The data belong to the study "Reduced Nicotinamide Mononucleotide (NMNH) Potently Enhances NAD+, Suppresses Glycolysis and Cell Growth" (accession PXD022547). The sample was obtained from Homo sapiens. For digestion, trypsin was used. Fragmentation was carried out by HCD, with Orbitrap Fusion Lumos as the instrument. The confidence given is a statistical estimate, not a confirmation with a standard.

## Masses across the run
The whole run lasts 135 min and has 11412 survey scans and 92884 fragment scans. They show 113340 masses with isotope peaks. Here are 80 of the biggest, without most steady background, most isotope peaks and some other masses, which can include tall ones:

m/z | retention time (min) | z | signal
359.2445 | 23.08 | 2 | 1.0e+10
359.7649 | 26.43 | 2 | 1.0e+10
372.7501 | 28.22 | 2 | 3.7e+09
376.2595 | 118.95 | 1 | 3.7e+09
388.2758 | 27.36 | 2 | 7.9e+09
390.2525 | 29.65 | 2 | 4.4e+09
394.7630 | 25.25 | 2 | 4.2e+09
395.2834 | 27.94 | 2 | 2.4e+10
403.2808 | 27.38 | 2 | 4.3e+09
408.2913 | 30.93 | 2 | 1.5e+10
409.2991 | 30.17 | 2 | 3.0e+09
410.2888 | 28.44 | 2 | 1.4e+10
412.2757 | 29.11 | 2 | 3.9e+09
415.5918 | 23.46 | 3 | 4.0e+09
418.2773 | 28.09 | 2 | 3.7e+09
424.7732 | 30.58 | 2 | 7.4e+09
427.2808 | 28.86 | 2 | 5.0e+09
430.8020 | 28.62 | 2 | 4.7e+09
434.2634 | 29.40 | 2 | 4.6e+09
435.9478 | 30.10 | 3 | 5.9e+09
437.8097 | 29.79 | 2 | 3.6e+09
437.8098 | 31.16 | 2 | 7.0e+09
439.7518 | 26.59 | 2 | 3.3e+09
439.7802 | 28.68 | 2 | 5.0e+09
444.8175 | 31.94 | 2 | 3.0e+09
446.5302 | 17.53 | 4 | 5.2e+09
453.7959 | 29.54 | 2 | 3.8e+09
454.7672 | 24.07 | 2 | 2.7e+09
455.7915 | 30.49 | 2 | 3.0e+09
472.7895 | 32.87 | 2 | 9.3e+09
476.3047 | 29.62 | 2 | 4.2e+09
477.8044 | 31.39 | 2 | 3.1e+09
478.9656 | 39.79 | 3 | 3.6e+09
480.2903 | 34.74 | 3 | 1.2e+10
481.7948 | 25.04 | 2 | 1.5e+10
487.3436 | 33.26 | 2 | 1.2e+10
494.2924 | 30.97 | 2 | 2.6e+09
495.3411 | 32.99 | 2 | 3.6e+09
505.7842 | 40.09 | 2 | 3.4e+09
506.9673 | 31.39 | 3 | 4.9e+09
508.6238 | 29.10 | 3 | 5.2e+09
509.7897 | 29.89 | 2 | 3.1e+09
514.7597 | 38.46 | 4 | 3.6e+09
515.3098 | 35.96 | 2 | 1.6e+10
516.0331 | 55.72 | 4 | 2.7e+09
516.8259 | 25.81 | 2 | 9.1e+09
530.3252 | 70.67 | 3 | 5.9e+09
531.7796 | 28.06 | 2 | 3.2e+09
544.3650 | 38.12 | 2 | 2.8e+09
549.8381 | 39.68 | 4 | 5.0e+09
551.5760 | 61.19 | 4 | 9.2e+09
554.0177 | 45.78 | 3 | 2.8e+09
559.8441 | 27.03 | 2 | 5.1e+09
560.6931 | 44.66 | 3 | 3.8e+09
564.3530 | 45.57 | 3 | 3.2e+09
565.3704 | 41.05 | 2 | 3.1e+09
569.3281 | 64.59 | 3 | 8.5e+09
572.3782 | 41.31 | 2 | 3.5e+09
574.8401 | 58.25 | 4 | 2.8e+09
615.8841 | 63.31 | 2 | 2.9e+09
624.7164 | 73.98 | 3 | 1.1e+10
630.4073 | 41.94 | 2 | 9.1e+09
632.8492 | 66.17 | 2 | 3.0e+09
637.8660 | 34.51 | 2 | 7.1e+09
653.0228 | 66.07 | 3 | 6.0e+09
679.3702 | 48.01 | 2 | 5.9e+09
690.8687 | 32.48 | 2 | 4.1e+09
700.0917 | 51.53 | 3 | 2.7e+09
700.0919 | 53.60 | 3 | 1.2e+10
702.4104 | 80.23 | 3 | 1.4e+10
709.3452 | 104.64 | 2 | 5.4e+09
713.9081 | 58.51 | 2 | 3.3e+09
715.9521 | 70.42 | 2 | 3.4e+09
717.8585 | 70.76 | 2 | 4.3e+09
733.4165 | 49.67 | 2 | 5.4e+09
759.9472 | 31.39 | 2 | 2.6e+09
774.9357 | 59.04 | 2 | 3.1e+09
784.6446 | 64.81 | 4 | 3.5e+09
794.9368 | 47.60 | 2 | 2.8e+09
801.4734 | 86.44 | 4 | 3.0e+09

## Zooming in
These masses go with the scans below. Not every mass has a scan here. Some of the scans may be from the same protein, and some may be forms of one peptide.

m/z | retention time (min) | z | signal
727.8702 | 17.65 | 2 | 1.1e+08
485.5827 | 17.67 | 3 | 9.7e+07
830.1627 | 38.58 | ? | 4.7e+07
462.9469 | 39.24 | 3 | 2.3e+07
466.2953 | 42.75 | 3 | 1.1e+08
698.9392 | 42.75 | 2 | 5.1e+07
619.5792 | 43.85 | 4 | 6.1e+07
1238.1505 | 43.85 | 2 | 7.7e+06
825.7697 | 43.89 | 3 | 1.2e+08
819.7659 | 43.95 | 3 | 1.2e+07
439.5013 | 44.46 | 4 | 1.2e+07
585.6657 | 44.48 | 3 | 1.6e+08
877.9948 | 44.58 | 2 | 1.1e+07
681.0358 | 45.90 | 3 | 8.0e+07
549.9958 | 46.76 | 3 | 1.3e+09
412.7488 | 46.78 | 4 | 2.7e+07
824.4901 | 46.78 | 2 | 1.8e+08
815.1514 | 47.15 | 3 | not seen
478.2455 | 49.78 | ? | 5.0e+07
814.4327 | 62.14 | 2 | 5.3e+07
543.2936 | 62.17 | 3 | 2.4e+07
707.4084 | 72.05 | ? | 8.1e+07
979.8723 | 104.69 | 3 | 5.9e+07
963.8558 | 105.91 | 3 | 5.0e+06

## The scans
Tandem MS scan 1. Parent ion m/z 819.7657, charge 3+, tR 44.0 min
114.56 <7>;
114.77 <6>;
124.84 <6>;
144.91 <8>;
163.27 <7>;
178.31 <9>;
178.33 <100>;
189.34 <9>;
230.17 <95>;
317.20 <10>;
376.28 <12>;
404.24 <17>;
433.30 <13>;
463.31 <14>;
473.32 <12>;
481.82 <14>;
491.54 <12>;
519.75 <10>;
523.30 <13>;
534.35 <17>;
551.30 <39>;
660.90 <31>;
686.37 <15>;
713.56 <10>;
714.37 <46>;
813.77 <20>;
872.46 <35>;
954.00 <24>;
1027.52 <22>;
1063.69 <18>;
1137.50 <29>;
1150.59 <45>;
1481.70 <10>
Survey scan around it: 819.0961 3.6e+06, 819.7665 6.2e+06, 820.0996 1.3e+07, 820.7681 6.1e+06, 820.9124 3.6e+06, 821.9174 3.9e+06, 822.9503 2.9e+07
Candidates:
  (tmt)-SSFYPD(-h2o)GGDQETAK(tmt)TGK(tmt) (toss-up)
  (tmt)-SSFYPDGGD(-h2o)QETAK(tmt)TGK(tmt) (toss-up)
These differ only in where the modification sits.
From: Bcl-2-associated transcription factor 1 (BCLAF1, Q9NYF8)
Fragment ions, assuming the first: intact tag (230.17), b1 (317.20), y1 (376.28), b2 (404.24), y2 (433.30), y5²⁺ (481.82), a3 (523.30), y3 (534.35), b3 (551.30), y8²⁺ (660.90), a4 (686.37), b4 (714.37), p-H2O³⁺ (813.77), y13²⁺ (872.46), y14²⁺ (954.00), y6 (1063.69), b9 (1137.50)

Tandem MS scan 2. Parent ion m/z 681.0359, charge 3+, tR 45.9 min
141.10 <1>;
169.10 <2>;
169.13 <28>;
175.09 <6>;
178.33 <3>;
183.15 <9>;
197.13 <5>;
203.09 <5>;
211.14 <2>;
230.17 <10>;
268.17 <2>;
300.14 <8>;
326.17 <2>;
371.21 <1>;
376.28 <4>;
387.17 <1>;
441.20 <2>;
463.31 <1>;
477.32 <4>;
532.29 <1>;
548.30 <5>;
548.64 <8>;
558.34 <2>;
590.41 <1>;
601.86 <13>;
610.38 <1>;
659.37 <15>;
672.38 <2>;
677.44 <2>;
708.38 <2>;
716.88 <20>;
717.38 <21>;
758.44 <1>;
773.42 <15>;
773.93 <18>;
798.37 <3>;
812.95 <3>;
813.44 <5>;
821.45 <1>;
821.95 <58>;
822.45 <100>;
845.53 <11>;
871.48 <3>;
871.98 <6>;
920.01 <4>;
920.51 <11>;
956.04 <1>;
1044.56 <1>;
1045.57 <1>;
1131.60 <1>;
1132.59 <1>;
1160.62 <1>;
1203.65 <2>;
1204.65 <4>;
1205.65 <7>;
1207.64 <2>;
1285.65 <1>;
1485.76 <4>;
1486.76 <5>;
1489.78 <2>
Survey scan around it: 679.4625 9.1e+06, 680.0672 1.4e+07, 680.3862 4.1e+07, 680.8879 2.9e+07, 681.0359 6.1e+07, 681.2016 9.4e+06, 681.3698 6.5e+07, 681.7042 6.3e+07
Candidates:
  MAPVPLDDSNRPASLTK(tmt) (near certain)
From: Bcl-2-associated transcription factor 1 (BCLAF1, Q9NYF8)
Fragment ions: a2 (175.09), b2 (203.09), intact tag (230.17), internal APV (268.17), b3 (300.14), internal PLD (326.17), y1 (376.28), internal PLDD (441.20), y2 (477.32), y8²⁺ (558.34), y3 (590.41), y9²⁺ (601.86), y10²⁺ (659.37), y4 (677.44), y11-NH3²⁺ (708.38), y11²⁺ (716.88), y11²⁺ 13C (717.38), y12²⁺ (773.42), y12²⁺ 13C (773.93), y13-H2O²⁺ (812.95), y13-NH3²⁺ (813.44), y13²⁺ (821.95), y13²⁺ 13C (822.45), y6 (845.53), y14²⁺ (871.48), y15²⁺ (920.01)

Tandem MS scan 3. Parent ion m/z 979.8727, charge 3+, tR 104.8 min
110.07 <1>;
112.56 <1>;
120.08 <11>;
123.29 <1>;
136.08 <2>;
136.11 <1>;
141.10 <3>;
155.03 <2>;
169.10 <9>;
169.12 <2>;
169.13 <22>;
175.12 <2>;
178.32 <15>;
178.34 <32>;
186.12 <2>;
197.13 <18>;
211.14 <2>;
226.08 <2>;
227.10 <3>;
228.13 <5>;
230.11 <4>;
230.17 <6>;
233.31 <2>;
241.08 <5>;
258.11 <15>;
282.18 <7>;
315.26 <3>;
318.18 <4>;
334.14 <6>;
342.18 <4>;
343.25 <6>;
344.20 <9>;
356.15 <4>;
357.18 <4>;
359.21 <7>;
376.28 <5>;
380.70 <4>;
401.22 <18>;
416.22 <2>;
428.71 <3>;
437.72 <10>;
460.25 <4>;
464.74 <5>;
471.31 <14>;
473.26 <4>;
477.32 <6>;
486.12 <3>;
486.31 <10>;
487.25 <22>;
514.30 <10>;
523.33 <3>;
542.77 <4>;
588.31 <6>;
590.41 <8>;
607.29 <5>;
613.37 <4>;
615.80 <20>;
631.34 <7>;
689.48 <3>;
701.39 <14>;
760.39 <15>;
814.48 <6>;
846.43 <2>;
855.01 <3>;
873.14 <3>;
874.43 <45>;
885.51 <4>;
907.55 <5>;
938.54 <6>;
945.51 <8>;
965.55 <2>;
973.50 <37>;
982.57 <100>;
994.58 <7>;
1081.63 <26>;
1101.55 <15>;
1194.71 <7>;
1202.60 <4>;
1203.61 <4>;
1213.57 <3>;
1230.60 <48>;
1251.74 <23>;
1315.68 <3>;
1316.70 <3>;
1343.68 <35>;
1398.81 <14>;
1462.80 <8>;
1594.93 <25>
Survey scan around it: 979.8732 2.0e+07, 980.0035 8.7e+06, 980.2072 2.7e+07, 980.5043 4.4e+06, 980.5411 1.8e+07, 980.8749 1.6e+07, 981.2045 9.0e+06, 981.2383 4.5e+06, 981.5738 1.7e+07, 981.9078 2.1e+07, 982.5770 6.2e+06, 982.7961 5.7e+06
Candidates:
  (tmt)-LQC(cam)ENVQEIPVFGIVPAIIQTPSR (near certain)
From: Disintegrin and metalloproteinase domain-containing protein 9 (ADAM9, Q13443)
Fragment ions: imm. F (120.08), internal PA-CO (141.10), internal PA (169.10), internal PV-CO (169.13), y1 (175.12), internal PV (197.13), internal IP (211.14), internal VQ (228.13), internal QT (230.11), intact tag (230.17), internal QE (258.11), internal PAI (282.18), a1 (315.26), internal FGI (318.18), y3-NH3 (342.18), b1 (343.25), internal PVF (344.20), internal VQE (357.18), y3 (359.21), internal PVFG (401.22), y4 (460.25), b2 (471.31), internal PVFGI (514.30), y5 (588.31), internal PVFGIV (613.37), b3 (631.34), y6 (701.39), b4 (760.39), y7 (814.48), a5 (846.43), b5 (874.43), y8 (885.51), a6 (945.51), b6 (973.50), y9 (982.57), y10 (1081.63), b7 (1101.55), y11 (1194.71), a8 (1202.60), a8 13C (1203.61), b8-NH3 (1213.57), b8 (1230.60), y12 (1251.74), a9 (1315.68), b9 (1343.68), y13 (1398.81), y15 (1594.93)

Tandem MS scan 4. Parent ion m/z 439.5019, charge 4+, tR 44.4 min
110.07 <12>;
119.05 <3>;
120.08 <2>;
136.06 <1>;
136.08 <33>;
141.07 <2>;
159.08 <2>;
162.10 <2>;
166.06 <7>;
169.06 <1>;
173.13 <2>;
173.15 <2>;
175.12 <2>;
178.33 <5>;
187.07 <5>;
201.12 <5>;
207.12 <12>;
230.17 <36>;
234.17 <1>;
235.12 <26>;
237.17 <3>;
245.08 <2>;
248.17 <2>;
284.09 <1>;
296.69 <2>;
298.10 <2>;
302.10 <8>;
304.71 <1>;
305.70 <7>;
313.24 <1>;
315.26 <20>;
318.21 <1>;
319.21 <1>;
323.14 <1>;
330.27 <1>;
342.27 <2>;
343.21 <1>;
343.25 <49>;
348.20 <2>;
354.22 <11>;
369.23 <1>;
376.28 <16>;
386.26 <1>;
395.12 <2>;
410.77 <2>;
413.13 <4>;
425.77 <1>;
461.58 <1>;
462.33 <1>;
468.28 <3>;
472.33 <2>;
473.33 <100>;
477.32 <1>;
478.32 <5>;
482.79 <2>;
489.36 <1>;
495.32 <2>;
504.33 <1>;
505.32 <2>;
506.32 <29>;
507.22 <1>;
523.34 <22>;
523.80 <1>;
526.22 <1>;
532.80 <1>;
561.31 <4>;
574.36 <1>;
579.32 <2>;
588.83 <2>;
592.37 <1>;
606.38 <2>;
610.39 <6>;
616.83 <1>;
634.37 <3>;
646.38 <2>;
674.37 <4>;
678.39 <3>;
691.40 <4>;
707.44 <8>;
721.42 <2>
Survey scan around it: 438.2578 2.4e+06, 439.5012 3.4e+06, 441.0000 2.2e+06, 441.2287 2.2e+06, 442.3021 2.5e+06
Candidates:
  (tmt)-IYQGEDLPHPK(tmt) (near certain)
From: Atlastin-3 (ATL3, Q6DD88)
Fragment ions: imm. H (110.07), imm. Y (136.08), internal GE-CO (159.08), internal GE-H2O (169.06), internal GE (187.07), internal PH-CO (207.12), intact tag (230.17), internal PH (235.12), y2²⁺ (237.17), internal ED (245.08), internal GED-H2O (284.09), internal GED (302.10), y3²⁺ (305.70), a1 (315.26), b1 (343.25), internal LPH (348.20), y4²⁺ (354.22), y1 (376.28), y5²⁺ (410.77), y6²⁺ (468.28), y2 (473.33), a2 (478.32), b2 (506.32), y7-H2O²⁺ (523.80), y7²⁺ (532.80), y8²⁺ (561.31), y3-H2O (592.37), a3 (606.38), y3 (610.39), y9-NH3²⁺ (616.83), b3 (634.37), b4-NH3 (674.37), b4 (691.40), y4 (707.44)

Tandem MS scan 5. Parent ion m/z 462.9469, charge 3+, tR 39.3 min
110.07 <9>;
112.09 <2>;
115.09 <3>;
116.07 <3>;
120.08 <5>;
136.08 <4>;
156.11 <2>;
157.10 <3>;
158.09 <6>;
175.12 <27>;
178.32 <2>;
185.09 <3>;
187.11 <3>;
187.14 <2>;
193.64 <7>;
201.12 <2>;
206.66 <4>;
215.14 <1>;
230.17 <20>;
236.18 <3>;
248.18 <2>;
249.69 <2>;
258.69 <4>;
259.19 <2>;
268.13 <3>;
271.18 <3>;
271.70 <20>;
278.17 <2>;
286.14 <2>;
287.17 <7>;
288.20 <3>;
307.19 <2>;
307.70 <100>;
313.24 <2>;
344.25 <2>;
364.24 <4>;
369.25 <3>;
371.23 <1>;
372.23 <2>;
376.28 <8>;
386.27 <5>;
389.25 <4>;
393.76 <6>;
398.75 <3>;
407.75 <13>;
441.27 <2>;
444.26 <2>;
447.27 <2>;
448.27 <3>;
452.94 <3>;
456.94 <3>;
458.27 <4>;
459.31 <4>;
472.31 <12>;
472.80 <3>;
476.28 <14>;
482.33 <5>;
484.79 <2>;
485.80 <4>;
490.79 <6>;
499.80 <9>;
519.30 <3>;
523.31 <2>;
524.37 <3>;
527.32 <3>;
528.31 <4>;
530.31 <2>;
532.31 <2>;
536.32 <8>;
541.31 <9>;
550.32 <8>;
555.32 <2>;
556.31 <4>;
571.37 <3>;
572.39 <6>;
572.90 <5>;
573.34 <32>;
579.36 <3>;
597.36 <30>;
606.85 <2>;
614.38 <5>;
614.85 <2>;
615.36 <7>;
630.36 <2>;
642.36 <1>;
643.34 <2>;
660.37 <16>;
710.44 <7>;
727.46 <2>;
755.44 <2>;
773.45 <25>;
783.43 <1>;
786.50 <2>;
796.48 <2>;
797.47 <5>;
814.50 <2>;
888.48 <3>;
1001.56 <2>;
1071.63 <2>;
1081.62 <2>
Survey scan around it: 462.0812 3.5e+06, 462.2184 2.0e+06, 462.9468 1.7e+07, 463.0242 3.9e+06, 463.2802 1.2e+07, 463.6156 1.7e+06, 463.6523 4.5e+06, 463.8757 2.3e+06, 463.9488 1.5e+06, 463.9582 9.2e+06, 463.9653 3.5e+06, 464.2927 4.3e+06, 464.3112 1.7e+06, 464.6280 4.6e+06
Candidates:
  (tmt)-RIDISPSTLR (near certain)
From: Bcl-2-associated transcription factor 1 (BCLAF1, Q9NYF8)
Fragment ions: imm. R-NH3 (112.09), internal SP-CO (157.10), y1-NH3 (158.09), y1 (175.12), internal SP (185.09), internal TL-CO (187.14), b1²⁺ (193.64), internal IS (201.12), internal TL (215.14), intact tag (230.17), internal PST-H2O (268.13), y2-NH3 (271.18), y5-H2O²⁺ (278.17), internal PST (286.14), y5²⁺ (287.17), y2 (288.20), b3²⁺ (307.70), b4²⁺ (364.24), y3-NH3 (372.23), b1 (386.27), y3 (389.25), b5-H2O²⁺ (398.75), b5²⁺ (407.75), b6-H2O²⁺ (447.27), p-H2O³⁺ (456.94), y4-H2O (458.27), y4 (476.28), b2-NH3 (482.33), b7-H2O²⁺ (490.79), b7²⁺ (499.80), b8-H2O²⁺ (541.31), b8²⁺ (550.32), y5-H2O (555.32), y5-NH3 (556.31), y5 (573.34), b3-NH3 (597.36), b3 (614.38), y6-H2O (642.36), y6-NH3 (643.34), y6 (660.37), b4-NH3 (710.44), b4 (727.46), y7-H2O (755.44), y7 (773.45), a5 (786.50), b5-H2O (796.48), b5-NH3 (797.47), b5 (814.50), y8 (888.48), y9 (1001.56), b8-H2O (1081.62)

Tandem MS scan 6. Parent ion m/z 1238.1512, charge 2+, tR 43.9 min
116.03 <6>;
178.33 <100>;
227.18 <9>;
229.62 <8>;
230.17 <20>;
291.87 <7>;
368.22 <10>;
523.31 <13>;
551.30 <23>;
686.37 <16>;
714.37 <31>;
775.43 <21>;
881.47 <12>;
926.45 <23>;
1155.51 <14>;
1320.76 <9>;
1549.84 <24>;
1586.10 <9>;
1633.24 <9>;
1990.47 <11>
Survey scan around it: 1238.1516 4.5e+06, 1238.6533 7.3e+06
Candidates:
  (tmt)-SSFYPDGGDQETAK(tmt)TGK(tmt) (very likely)
From: Bcl-2-associated transcription factor 1 (BCLAF1, Q9NYF8)
Fragment ions: intact tag (230.17), a3 (523.31), b3 (551.30), a4 (686.37), b4 (714.37), y11²⁺ (775.43), y13²⁺ (881.47), b6 (926.45), b9 (1155.51), y8 (1320.76), y11 (1549.84)

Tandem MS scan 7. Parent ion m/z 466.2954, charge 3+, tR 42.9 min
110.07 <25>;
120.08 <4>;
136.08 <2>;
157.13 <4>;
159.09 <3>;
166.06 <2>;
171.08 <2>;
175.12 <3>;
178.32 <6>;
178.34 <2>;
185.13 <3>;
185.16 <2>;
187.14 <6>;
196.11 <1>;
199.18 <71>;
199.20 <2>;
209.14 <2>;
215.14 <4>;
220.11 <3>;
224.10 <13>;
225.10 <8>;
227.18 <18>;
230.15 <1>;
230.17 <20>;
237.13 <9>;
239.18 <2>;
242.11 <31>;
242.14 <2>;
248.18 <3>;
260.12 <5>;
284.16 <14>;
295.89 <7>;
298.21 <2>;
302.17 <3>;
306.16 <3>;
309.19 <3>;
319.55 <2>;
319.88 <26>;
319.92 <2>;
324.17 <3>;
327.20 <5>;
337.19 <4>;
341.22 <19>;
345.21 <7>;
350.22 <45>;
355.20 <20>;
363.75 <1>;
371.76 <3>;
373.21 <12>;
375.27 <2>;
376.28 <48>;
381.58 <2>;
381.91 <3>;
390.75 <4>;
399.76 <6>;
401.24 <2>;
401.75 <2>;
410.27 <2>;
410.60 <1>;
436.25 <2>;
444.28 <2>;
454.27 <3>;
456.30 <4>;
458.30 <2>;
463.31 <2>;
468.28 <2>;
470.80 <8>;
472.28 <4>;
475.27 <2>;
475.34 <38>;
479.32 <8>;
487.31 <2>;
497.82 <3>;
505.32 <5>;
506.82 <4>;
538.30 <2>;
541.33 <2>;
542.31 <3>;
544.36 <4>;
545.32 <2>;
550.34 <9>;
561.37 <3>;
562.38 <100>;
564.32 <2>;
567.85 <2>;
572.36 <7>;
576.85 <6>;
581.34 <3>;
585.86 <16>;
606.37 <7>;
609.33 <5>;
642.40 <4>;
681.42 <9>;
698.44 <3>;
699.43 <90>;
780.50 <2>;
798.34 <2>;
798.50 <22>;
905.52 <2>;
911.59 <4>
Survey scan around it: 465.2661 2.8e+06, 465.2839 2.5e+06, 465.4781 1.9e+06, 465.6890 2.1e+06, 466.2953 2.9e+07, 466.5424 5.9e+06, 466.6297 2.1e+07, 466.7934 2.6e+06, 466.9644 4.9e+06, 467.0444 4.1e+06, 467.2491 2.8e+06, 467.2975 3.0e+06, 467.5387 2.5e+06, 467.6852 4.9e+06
Candidates:
  LLASTLVHSVK(tmt) (near certain)
From: Bcl-2-associated transcription factor 1 (BCLAF1, Q9NYF8)
Fragment ions: imm. H (110.07), internal LA-CO (157.13), internal LA (185.13), internal TL-CO (187.14), a2 (199.18), internal VH-CO (209.14), internal TL (215.14), internal HS (225.10), b2 (227.18), intact tag (230.17), internal VH (237.13), internal AST-H2O (242.11), internal AST (260.12), internal STL-H2O (284.16), b3 (298.21), internal STL (302.17), internal VHS-H2O (306.16), internal VHS (324.17), y4-H2O²⁺ (341.22), y4²⁺ (350.22), internal LAST (373.21), y1 (376.28), y5-H2O²⁺ (390.75), y5²⁺ (399.76), y6²⁺ (456.30), b5-H2O (468.28), y2 (475.34), y7-H2O²⁺ (497.82), y7²⁺ (506.82), y8-H2O²⁺ (541.33), y3-H2O (544.36), y8²⁺ (550.34), y3 (562.38), y9-H2O²⁺ (576.85), y9²⁺ (585.86), y10²⁺ (642.40), y4-H2O (681.42), y4 (699.43), y5-H2O (780.50), y5 (798.50), y6 (911.59)

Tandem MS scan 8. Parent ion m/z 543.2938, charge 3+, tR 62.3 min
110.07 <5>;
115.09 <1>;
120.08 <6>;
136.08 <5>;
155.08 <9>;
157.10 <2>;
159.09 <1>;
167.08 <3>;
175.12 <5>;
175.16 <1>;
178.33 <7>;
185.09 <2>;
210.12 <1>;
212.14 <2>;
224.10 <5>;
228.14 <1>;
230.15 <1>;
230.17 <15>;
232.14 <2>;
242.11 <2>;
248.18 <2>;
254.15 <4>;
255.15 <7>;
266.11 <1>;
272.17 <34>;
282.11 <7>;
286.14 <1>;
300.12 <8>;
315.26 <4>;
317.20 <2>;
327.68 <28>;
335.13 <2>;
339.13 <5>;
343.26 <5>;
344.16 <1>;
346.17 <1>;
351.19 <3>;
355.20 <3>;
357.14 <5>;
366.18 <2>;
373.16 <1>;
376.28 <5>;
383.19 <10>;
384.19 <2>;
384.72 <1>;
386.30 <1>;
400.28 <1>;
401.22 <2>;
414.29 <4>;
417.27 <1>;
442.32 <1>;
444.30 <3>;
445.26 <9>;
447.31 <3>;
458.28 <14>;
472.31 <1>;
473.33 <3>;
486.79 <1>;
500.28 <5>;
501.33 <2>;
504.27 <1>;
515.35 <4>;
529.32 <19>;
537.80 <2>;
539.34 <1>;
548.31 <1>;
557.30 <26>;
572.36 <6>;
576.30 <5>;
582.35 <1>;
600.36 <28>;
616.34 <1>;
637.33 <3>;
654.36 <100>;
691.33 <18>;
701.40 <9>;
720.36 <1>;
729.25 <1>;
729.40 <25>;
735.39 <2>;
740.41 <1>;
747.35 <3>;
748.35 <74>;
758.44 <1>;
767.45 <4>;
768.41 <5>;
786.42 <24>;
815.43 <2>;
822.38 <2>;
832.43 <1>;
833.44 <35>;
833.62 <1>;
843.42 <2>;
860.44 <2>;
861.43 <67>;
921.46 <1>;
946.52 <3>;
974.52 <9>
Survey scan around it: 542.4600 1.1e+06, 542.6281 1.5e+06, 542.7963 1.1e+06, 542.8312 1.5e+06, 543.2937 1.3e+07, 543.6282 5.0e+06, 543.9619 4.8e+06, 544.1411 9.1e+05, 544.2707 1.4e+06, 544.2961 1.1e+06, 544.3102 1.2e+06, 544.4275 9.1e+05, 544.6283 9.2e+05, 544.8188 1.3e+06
Candidates:
  (tmt)-SQMDGLIPGVEPR (near certain)
From: Nucleolar protein 58 (NOP58, Q9Y2X3)
Fragment ions: internal PG (155.08), internal GV (157.10), y1 (175.12), intact tag (230.17), internal PGV (254.15), y2-NH3 (255.15), y2 (272.17), internal DGL (286.14), b1 (317.20), y6²⁺ (327.68), internal PGVE (383.19), y3-NH3 (384.19), y3 (401.22), a2 (417.27), b2 (445.26), y4 (500.28), a3 (548.31), y5 (557.30), b3 (576.30), y6-NH3 (637.33), y6 (654.36), b4 (691.33), a5 (720.36), b5 (748.35), y7 (767.45), a6 (833.44), b6-H2O (843.42), b6 (861.43), a7 (946.52), b7 (974.52)

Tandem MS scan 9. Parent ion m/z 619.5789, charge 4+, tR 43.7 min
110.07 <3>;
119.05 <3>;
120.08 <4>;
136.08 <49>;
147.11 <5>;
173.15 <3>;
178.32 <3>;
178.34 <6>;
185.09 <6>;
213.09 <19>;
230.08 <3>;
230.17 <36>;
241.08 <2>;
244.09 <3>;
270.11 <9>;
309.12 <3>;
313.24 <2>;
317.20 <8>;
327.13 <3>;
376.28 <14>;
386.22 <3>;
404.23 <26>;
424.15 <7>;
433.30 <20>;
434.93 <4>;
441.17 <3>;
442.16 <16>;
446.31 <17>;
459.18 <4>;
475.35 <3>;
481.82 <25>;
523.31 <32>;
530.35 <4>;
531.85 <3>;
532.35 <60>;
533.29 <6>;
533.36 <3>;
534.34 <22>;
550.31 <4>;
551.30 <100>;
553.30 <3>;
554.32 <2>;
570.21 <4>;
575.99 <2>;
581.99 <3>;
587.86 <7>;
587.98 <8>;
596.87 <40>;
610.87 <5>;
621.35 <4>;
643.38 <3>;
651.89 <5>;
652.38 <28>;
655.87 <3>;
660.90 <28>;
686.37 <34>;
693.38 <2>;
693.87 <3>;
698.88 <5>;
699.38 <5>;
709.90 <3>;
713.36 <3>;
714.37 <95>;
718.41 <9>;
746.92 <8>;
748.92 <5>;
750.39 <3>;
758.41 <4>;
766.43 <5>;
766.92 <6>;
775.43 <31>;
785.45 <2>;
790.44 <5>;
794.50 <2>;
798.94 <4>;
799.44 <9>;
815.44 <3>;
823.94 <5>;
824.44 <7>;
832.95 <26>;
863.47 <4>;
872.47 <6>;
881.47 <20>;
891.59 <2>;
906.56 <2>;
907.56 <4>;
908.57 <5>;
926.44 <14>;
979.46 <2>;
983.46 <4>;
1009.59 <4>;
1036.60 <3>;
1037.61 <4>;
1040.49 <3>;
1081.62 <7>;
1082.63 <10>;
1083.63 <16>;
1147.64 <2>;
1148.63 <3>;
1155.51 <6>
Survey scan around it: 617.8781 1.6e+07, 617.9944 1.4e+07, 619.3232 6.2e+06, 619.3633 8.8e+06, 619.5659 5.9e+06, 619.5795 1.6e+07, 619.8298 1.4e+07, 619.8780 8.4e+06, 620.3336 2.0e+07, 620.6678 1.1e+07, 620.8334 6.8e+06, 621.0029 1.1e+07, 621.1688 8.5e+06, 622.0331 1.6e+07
Same neutral mass as scan 6, in a different charge state and at about the same time. The peaks in common include that scan's b3, b4, b6, b9, y11²⁺ and y13²⁺.
Candidates:
  (tmt)-SSFYPDGGDQETAK(tmt)TGK(tmt) (near certain)
From: Bcl-2-associated transcription factor 1 (BCLAF1, Q9NYF8)
Fragment ions: imm. F (120.08), imm. Y (136.08), internal PD-CO (185.09), internal PD (213.09), internal DGG (230.08), intact tag (230.17), internal DQ (244.09), internal PDG (270.11), b1 (317.20), internal PDGG (327.13), y1 (376.28), b2-H2O (386.22), b2 (404.23), y2 (433.30), internal PDGGD (442.16), y4²⁺ (446.31), y5²⁺ (481.82), a3 (523.31), internal TAK(tmt) (530.35), y6²⁺ (532.35), b3-H2O (533.29), y3 (534.34), b3 (551.30), internal PDGGDQ (570.21), y7-H2O²⁺ (587.86), y13³⁺ (587.98), y7²⁺ (596.87), y8-H2O²⁺ (651.89), y8-NH3²⁺ (652.38), y8²⁺ (660.90), a4 (686.37), y9-NH3²⁺ (709.90), b4 (714.37), y9²⁺ (718.41), y10²⁺ (746.92), y11-H2O²⁺ (766.43), y11-NH3²⁺ (766.92), y11²⁺ (775.43), y12-H2O²⁺ (823.94), y12-NH3²⁺ (824.44), y12²⁺ (832.95), y13-H2O²⁺ (872.47), y13²⁺ (881.47), b6 (926.44), b7 (983.46), b8 (1040.49), b9 (1155.51)

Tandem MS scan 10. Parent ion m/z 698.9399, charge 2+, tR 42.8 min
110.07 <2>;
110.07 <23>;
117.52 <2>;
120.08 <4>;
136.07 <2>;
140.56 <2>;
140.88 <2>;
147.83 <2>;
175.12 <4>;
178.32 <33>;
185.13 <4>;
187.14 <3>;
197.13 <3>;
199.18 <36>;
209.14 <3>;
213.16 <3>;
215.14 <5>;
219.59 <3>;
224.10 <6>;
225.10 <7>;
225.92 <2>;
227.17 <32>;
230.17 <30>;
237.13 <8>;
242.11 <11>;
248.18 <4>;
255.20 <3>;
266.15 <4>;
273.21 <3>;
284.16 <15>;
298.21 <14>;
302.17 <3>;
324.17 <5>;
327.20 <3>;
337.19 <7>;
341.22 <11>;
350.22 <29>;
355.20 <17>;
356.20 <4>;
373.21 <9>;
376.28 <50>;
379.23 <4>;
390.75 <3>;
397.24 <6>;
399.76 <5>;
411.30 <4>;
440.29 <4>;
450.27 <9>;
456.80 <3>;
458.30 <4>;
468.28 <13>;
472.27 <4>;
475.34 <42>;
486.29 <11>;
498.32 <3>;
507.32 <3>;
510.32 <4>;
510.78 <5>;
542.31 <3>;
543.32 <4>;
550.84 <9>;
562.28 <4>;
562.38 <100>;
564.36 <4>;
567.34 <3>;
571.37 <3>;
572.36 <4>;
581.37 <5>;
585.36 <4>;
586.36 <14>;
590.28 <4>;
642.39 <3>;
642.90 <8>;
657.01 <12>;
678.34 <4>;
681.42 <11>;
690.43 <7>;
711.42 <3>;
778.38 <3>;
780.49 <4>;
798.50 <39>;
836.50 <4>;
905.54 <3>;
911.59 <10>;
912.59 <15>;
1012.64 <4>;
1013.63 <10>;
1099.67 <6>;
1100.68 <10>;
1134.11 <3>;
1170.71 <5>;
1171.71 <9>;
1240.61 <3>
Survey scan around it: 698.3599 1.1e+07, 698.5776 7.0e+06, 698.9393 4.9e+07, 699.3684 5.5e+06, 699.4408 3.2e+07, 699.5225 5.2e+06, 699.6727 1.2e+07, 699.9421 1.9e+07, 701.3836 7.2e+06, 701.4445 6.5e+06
The same neutral mass as scan 7, in a different charge state and at about the same time. Shared peaks include that scan's b2, b3, y1, y2, y3, y5, y5²⁺ and y6.
Candidates:
  LLASTLVHSVK(tmt) (near certain)
From: Bcl-2-associated transcription factor 1 (BCLAF1, Q9NYF8)
Fragment ions: imm. H (110.07), internal LA (185.13), internal TL-CO (187.14), internal TL-H2O (197.13), a2 (199.18), internal VH-CO (209.14), internal LV (213.16), internal TL (215.14), internal HS (225.10), b2 (227.17), intact tag (230.17), internal VH (237.13), internal STL-H2O (284.16), b3 (298.21), internal STL (302.17), internal VHS (324.17), internal LVH (350.22), internal LAST (373.21), y1 (376.28), y5²⁺ (399.76), a5 (458.30), b5-H2O (468.28), y2 (475.34), b5 (486.29), y3 (562.38), b6-H2O (581.37), y4-H2O (681.42), p-NH3²⁺ (690.43), y5-H2O (780.49), y5 (798.50), y6 (911.59), y7 (1012.64), y8 (1099.67), y9 (1170.71)

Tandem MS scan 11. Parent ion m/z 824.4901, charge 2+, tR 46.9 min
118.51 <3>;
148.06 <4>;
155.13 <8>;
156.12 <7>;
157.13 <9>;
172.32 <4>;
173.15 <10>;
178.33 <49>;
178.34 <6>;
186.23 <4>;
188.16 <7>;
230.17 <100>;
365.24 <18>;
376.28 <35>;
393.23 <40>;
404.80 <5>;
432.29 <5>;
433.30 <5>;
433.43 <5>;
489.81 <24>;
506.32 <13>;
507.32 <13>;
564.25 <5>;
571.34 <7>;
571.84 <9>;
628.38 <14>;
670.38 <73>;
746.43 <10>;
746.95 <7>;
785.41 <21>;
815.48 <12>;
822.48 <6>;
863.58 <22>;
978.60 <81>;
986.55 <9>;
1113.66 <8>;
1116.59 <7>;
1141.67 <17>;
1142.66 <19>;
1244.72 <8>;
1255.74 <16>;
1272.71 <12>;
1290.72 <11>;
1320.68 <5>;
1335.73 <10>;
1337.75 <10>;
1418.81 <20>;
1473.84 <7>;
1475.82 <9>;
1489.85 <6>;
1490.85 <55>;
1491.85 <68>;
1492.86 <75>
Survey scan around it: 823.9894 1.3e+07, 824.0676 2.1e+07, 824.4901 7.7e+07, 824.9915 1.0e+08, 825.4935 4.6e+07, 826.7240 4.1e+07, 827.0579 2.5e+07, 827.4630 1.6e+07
Candidates:
  (tmt)-YIK(tmt)DYMK(tmt) (near certain)
From: Translationally-controlled tumor protein (TPT1, P13693) (or a close relative)
Fragment ions: intact tag (230.17), a1 (365.24), y1 (376.28), b1 (393.23), b4²⁺ (489.81), b2 (506.32), y2 (507.32), b5²⁺ (571.34), y5²⁺ (571.84), y6²⁺ (628.38), y3 (670.38), y4 (785.41), p-H2O²⁺ (815.48), b3 (863.58), b4 (978.60), b5 (1141.67), y5 (1142.66), y6 (1255.74), b6 (1272.71)

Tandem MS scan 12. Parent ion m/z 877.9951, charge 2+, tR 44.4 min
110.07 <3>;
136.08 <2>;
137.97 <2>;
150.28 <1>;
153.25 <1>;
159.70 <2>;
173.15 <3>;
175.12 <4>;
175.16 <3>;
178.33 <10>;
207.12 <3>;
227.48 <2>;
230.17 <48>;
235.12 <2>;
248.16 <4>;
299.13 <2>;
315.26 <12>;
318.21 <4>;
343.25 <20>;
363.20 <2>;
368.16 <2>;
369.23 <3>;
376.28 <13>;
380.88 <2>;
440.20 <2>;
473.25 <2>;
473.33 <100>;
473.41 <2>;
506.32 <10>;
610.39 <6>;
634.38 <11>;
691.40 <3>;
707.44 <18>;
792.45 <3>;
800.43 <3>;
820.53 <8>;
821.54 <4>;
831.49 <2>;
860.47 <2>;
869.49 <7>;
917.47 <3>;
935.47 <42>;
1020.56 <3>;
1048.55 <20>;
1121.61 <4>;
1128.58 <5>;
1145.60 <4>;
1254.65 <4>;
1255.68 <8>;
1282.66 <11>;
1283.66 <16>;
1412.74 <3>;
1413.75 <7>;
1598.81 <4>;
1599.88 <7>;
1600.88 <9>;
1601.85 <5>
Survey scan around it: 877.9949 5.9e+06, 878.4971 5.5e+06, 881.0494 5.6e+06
Same neutral mass as scan 4, in a different charge state and at about the same time. Shared peaks include that scan's b1, b2, b3, b4, y1, y2, y3 and y4.
Candidates:
  (tmt)-IYQGEDLPHPK(tmt) (near certain)
From: Atlastin-3 (ATL3, Q6DD88)
Fragment ions: imm. H (110.07), imm. Y (136.08), internal PH-CO (207.12), intact tag (230.17), internal PH (235.12), a1 (315.26), b1 (343.25), y1 (376.28), y2 (473.33), b2 (506.32), y3 (610.39), b3 (634.38), b4 (691.40), y4 (707.44), y5 (820.53), p-NH3²⁺ (869.49), b6 (935.47), a7 (1020.56), b7 (1048.55), y8 (1121.61), b8-NH3 (1128.58), b8 (1145.60), b9 (1282.66), b9 13C (1283.66), y10 (1412.74)

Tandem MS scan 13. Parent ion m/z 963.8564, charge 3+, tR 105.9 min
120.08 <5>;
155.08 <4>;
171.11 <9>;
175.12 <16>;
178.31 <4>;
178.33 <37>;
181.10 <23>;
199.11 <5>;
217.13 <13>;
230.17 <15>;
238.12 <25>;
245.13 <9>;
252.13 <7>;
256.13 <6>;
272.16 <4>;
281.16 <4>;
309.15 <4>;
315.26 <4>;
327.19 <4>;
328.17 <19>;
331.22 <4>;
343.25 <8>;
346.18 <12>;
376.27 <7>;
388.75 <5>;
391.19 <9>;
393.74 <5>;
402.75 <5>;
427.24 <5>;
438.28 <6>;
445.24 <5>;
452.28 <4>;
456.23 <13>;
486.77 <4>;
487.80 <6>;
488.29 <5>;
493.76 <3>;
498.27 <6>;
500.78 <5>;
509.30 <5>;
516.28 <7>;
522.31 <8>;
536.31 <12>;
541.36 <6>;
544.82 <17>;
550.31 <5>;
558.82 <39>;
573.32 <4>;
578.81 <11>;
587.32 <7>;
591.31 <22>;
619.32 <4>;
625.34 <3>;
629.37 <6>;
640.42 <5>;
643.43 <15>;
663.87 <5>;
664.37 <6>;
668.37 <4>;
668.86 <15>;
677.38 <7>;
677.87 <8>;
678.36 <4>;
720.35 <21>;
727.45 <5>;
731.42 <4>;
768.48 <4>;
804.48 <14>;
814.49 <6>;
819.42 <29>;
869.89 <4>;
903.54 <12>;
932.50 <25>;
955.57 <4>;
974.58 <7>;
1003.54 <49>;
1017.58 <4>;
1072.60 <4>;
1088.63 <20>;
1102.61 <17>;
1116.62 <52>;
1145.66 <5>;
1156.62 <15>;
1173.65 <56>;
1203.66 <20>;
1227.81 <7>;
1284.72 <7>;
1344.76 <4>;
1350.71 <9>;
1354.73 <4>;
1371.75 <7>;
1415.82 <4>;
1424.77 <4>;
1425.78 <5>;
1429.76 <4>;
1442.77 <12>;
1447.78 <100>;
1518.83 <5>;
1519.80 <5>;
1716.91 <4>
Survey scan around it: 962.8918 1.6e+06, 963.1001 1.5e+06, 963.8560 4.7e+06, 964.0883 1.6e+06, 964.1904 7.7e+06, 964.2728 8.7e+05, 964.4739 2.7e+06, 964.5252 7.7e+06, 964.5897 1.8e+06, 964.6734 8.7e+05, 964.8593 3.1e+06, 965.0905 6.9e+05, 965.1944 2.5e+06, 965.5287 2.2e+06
Candidates: none found

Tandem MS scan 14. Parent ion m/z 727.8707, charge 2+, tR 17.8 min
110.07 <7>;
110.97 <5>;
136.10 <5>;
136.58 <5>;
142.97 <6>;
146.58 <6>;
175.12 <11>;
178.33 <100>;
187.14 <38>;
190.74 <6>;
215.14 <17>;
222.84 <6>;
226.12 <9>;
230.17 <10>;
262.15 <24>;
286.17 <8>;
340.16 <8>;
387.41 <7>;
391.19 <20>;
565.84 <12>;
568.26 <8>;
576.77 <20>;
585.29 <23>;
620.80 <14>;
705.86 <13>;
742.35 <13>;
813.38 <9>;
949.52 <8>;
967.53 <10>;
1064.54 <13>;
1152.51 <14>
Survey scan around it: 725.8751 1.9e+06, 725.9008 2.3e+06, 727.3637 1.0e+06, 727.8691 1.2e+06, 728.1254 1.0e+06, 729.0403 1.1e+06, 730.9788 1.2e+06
Candidates:
  TIAPQNAPRDESR (near certain)
From: Bcl-2-associated transcription factor 1 (BCLAF1, Q9NYF8)
Fragment ions: y1 (175.12), a2 (187.14), b2 (215.14), internal PQ (226.12), y2 (262.15), b3 (286.17), internal PQN (340.16), y3 (391.19), y10-NH3²⁺ (576.77), y10²⁺ (585.29), y11²⁺ (620.80), y6-NH3 (742.35), y7-NH3 (813.38), b9 (949.52), b10 (1064.54)

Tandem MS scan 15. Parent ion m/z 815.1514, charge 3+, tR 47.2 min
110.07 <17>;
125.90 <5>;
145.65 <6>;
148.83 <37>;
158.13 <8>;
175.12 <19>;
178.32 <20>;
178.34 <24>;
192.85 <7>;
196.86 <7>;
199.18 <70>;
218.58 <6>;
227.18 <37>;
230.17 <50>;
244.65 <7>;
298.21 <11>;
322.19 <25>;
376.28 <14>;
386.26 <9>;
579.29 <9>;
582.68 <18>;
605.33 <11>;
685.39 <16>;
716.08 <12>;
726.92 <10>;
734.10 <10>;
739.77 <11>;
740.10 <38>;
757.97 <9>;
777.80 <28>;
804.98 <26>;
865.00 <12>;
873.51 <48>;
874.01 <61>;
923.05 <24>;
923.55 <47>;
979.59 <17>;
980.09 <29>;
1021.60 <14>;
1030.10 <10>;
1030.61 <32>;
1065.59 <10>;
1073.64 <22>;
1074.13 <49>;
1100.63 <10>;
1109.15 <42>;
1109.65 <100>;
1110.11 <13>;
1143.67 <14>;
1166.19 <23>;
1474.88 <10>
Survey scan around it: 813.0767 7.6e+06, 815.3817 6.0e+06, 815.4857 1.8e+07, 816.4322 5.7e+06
Against scan 10, this peptide measures about 1046.57 Da heavier. Recurring here: that scan's b2 and b3. Moved by the same mass, divided by the ion's charge: scan 10's y5²⁺ to 923.05 (y11²⁺ here).
Candidates:
  LLASTLVHSVK(tmt)K(tmt)EQEFR (near certain)
From: Bcl-2-associated transcription factor 1 (BCLAF1, Q9NYF8)
Fragment ions: imm. H (110.07), y1 (175.12), a2 (199.18), b2 (227.18), intact tag (230.17), b3 (298.21), y2 (322.19), y4 (579.29), y14³⁺ (716.08), y15³⁺ (739.77), y9²⁺ (804.98), y10-NH3²⁺ (865.00), y10²⁺ (873.51), y10²⁺ 13C (874.01), y11²⁺ (923.05), y11²⁺ 13C (923.55), y12²⁺ (979.59), y12²⁺ 13C (980.09), b10 (1021.60), y13²⁺ (1030.10), y6 (1065.59), y14²⁺ (1073.64), y14²⁺ 13C (1074.13), y15-NH3²⁺ (1100.63), y15²⁺ (1109.15), y15²⁺ 13C (1109.65)

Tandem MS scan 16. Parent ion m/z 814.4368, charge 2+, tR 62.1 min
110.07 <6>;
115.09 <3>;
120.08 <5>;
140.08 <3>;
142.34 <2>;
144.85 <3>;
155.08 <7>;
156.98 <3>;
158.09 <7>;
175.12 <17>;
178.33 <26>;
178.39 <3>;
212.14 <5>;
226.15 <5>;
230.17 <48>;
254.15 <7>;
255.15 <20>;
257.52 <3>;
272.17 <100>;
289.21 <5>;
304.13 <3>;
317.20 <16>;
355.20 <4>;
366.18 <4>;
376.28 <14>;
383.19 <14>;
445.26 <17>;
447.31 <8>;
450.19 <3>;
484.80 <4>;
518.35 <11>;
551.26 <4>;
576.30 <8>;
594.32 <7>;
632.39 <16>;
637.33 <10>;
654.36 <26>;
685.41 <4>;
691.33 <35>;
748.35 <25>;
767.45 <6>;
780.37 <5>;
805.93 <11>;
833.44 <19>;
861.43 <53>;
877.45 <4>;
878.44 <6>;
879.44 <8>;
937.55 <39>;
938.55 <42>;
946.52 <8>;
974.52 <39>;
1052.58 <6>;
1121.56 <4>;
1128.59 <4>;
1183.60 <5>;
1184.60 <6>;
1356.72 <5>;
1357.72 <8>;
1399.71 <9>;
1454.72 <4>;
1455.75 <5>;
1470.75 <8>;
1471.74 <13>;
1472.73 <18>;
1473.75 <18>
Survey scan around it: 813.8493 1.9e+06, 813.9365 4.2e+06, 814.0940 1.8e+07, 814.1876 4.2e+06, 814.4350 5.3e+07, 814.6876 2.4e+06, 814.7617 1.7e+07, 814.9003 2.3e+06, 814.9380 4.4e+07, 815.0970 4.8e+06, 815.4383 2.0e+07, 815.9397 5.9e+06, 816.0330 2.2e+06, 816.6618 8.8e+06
The same neutral mass as scan 8, at another charge and at about the same time. Recurring here: scan 8's b4, b5, b6, b7, y1, y2, y6 and y7.
Candidates:
  (tmt)-SQMDGLIPGVEPR (near certain)
From: Nucleolar protein 58 (NOP58, Q9Y2X3)
Fragment ions: internal PG (155.08), y1-NH3 (158.09), y1 (175.12), intact tag (230.17), internal PGV (254.15), y2-NH3 (255.15), y2 (272.17), a1 (289.21), b1 (317.20), internal PGVE (383.19), b2 (445.26), b3 (576.30), y6-NH3 (637.33), y6 (654.36), b4 (691.33), b5 (748.35), y7 (767.45), p-NH3²⁺ (805.93), a6 (833.44), b6 (861.43), y9 (937.55), y9 13C (938.55), a7 (946.52), b7 (974.52), y10 (1052.58), b9 (1128.59)

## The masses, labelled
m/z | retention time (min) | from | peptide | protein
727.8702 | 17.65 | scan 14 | TIAPQNAPRDESR | BCLAF1
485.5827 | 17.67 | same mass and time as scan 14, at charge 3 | TIAPQNAPRDESR | BCLAF1
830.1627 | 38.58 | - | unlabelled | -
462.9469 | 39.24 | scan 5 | (tmt)-RIDISPSTLR | BCLAF1
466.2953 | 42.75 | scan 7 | LLASTLVHSVK(tmt) | BCLAF1
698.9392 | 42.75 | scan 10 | LLASTLVHSVK(tmt) | BCLAF1
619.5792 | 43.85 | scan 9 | (tmt)-SSFYPDGGDQETAK(tmt)TGK(tmt) | BCLAF1
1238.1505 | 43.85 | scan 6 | (tmt)-SSFYPDGGDQETAK(tmt)TGK(tmt) | BCLAF1
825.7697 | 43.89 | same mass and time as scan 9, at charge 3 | (tmt)-SSFYPDGGDQETAK(tmt)TGK(tmt) | BCLAF1
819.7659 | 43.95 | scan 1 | (tmt)-SSFYPD(-h2o)GGDQETAK(tmt)TGK(tmt) (site uncertain) | BCLAF1
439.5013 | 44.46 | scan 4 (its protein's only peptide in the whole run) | (tmt)-IYQGEDLPHPK(tmt) | ATL3 (rests on one peptide)
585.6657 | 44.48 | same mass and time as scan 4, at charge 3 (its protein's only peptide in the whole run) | (tmt)-IYQGEDLPHPK(tmt) | ATL3 (rests on one peptide)
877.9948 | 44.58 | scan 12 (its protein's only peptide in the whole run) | (tmt)-IYQGEDLPHPK(tmt) | ATL3 (rests on one peptide)
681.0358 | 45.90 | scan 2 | MAPVPLDDSNRPASLTK(tmt) | BCLAF1
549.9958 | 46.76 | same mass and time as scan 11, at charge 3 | (tmt)-YIK(tmt)DYMK(tmt) | TPT1 (or a close relative)
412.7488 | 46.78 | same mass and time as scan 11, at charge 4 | (tmt)-YIK(tmt)DYMK(tmt) | TPT1 (or a close relative)
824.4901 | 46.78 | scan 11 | (tmt)-YIK(tmt)DYMK(tmt) | TPT1 (or a close relative)
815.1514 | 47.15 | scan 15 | LLASTLVHSVK(tmt)K(tmt)EQEFR | BCLAF1
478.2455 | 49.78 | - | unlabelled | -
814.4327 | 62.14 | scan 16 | (tmt)-SQMDGLIPGVEPR | NOP58
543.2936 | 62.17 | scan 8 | (tmt)-SQMDGLIPGVEPR | NOP58
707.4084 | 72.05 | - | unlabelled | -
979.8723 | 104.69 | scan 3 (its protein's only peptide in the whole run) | (tmt)-LQC(cam)ENVQEIPVFGIVPAIIQTPSR | ADAM9 (rests on one peptide)
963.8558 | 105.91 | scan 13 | unlabelled | -

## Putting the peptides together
- Scans 1, 2, 5, 6, 7, 9, 10, 14 and 15: 6 peptides of Bcl-2-associated transcription factor 1 (BCLAF1, Q9NYF8). These scans cover residues 304-316, 319-335, 551-567, 570-586 and 654-663 of its 920 residues.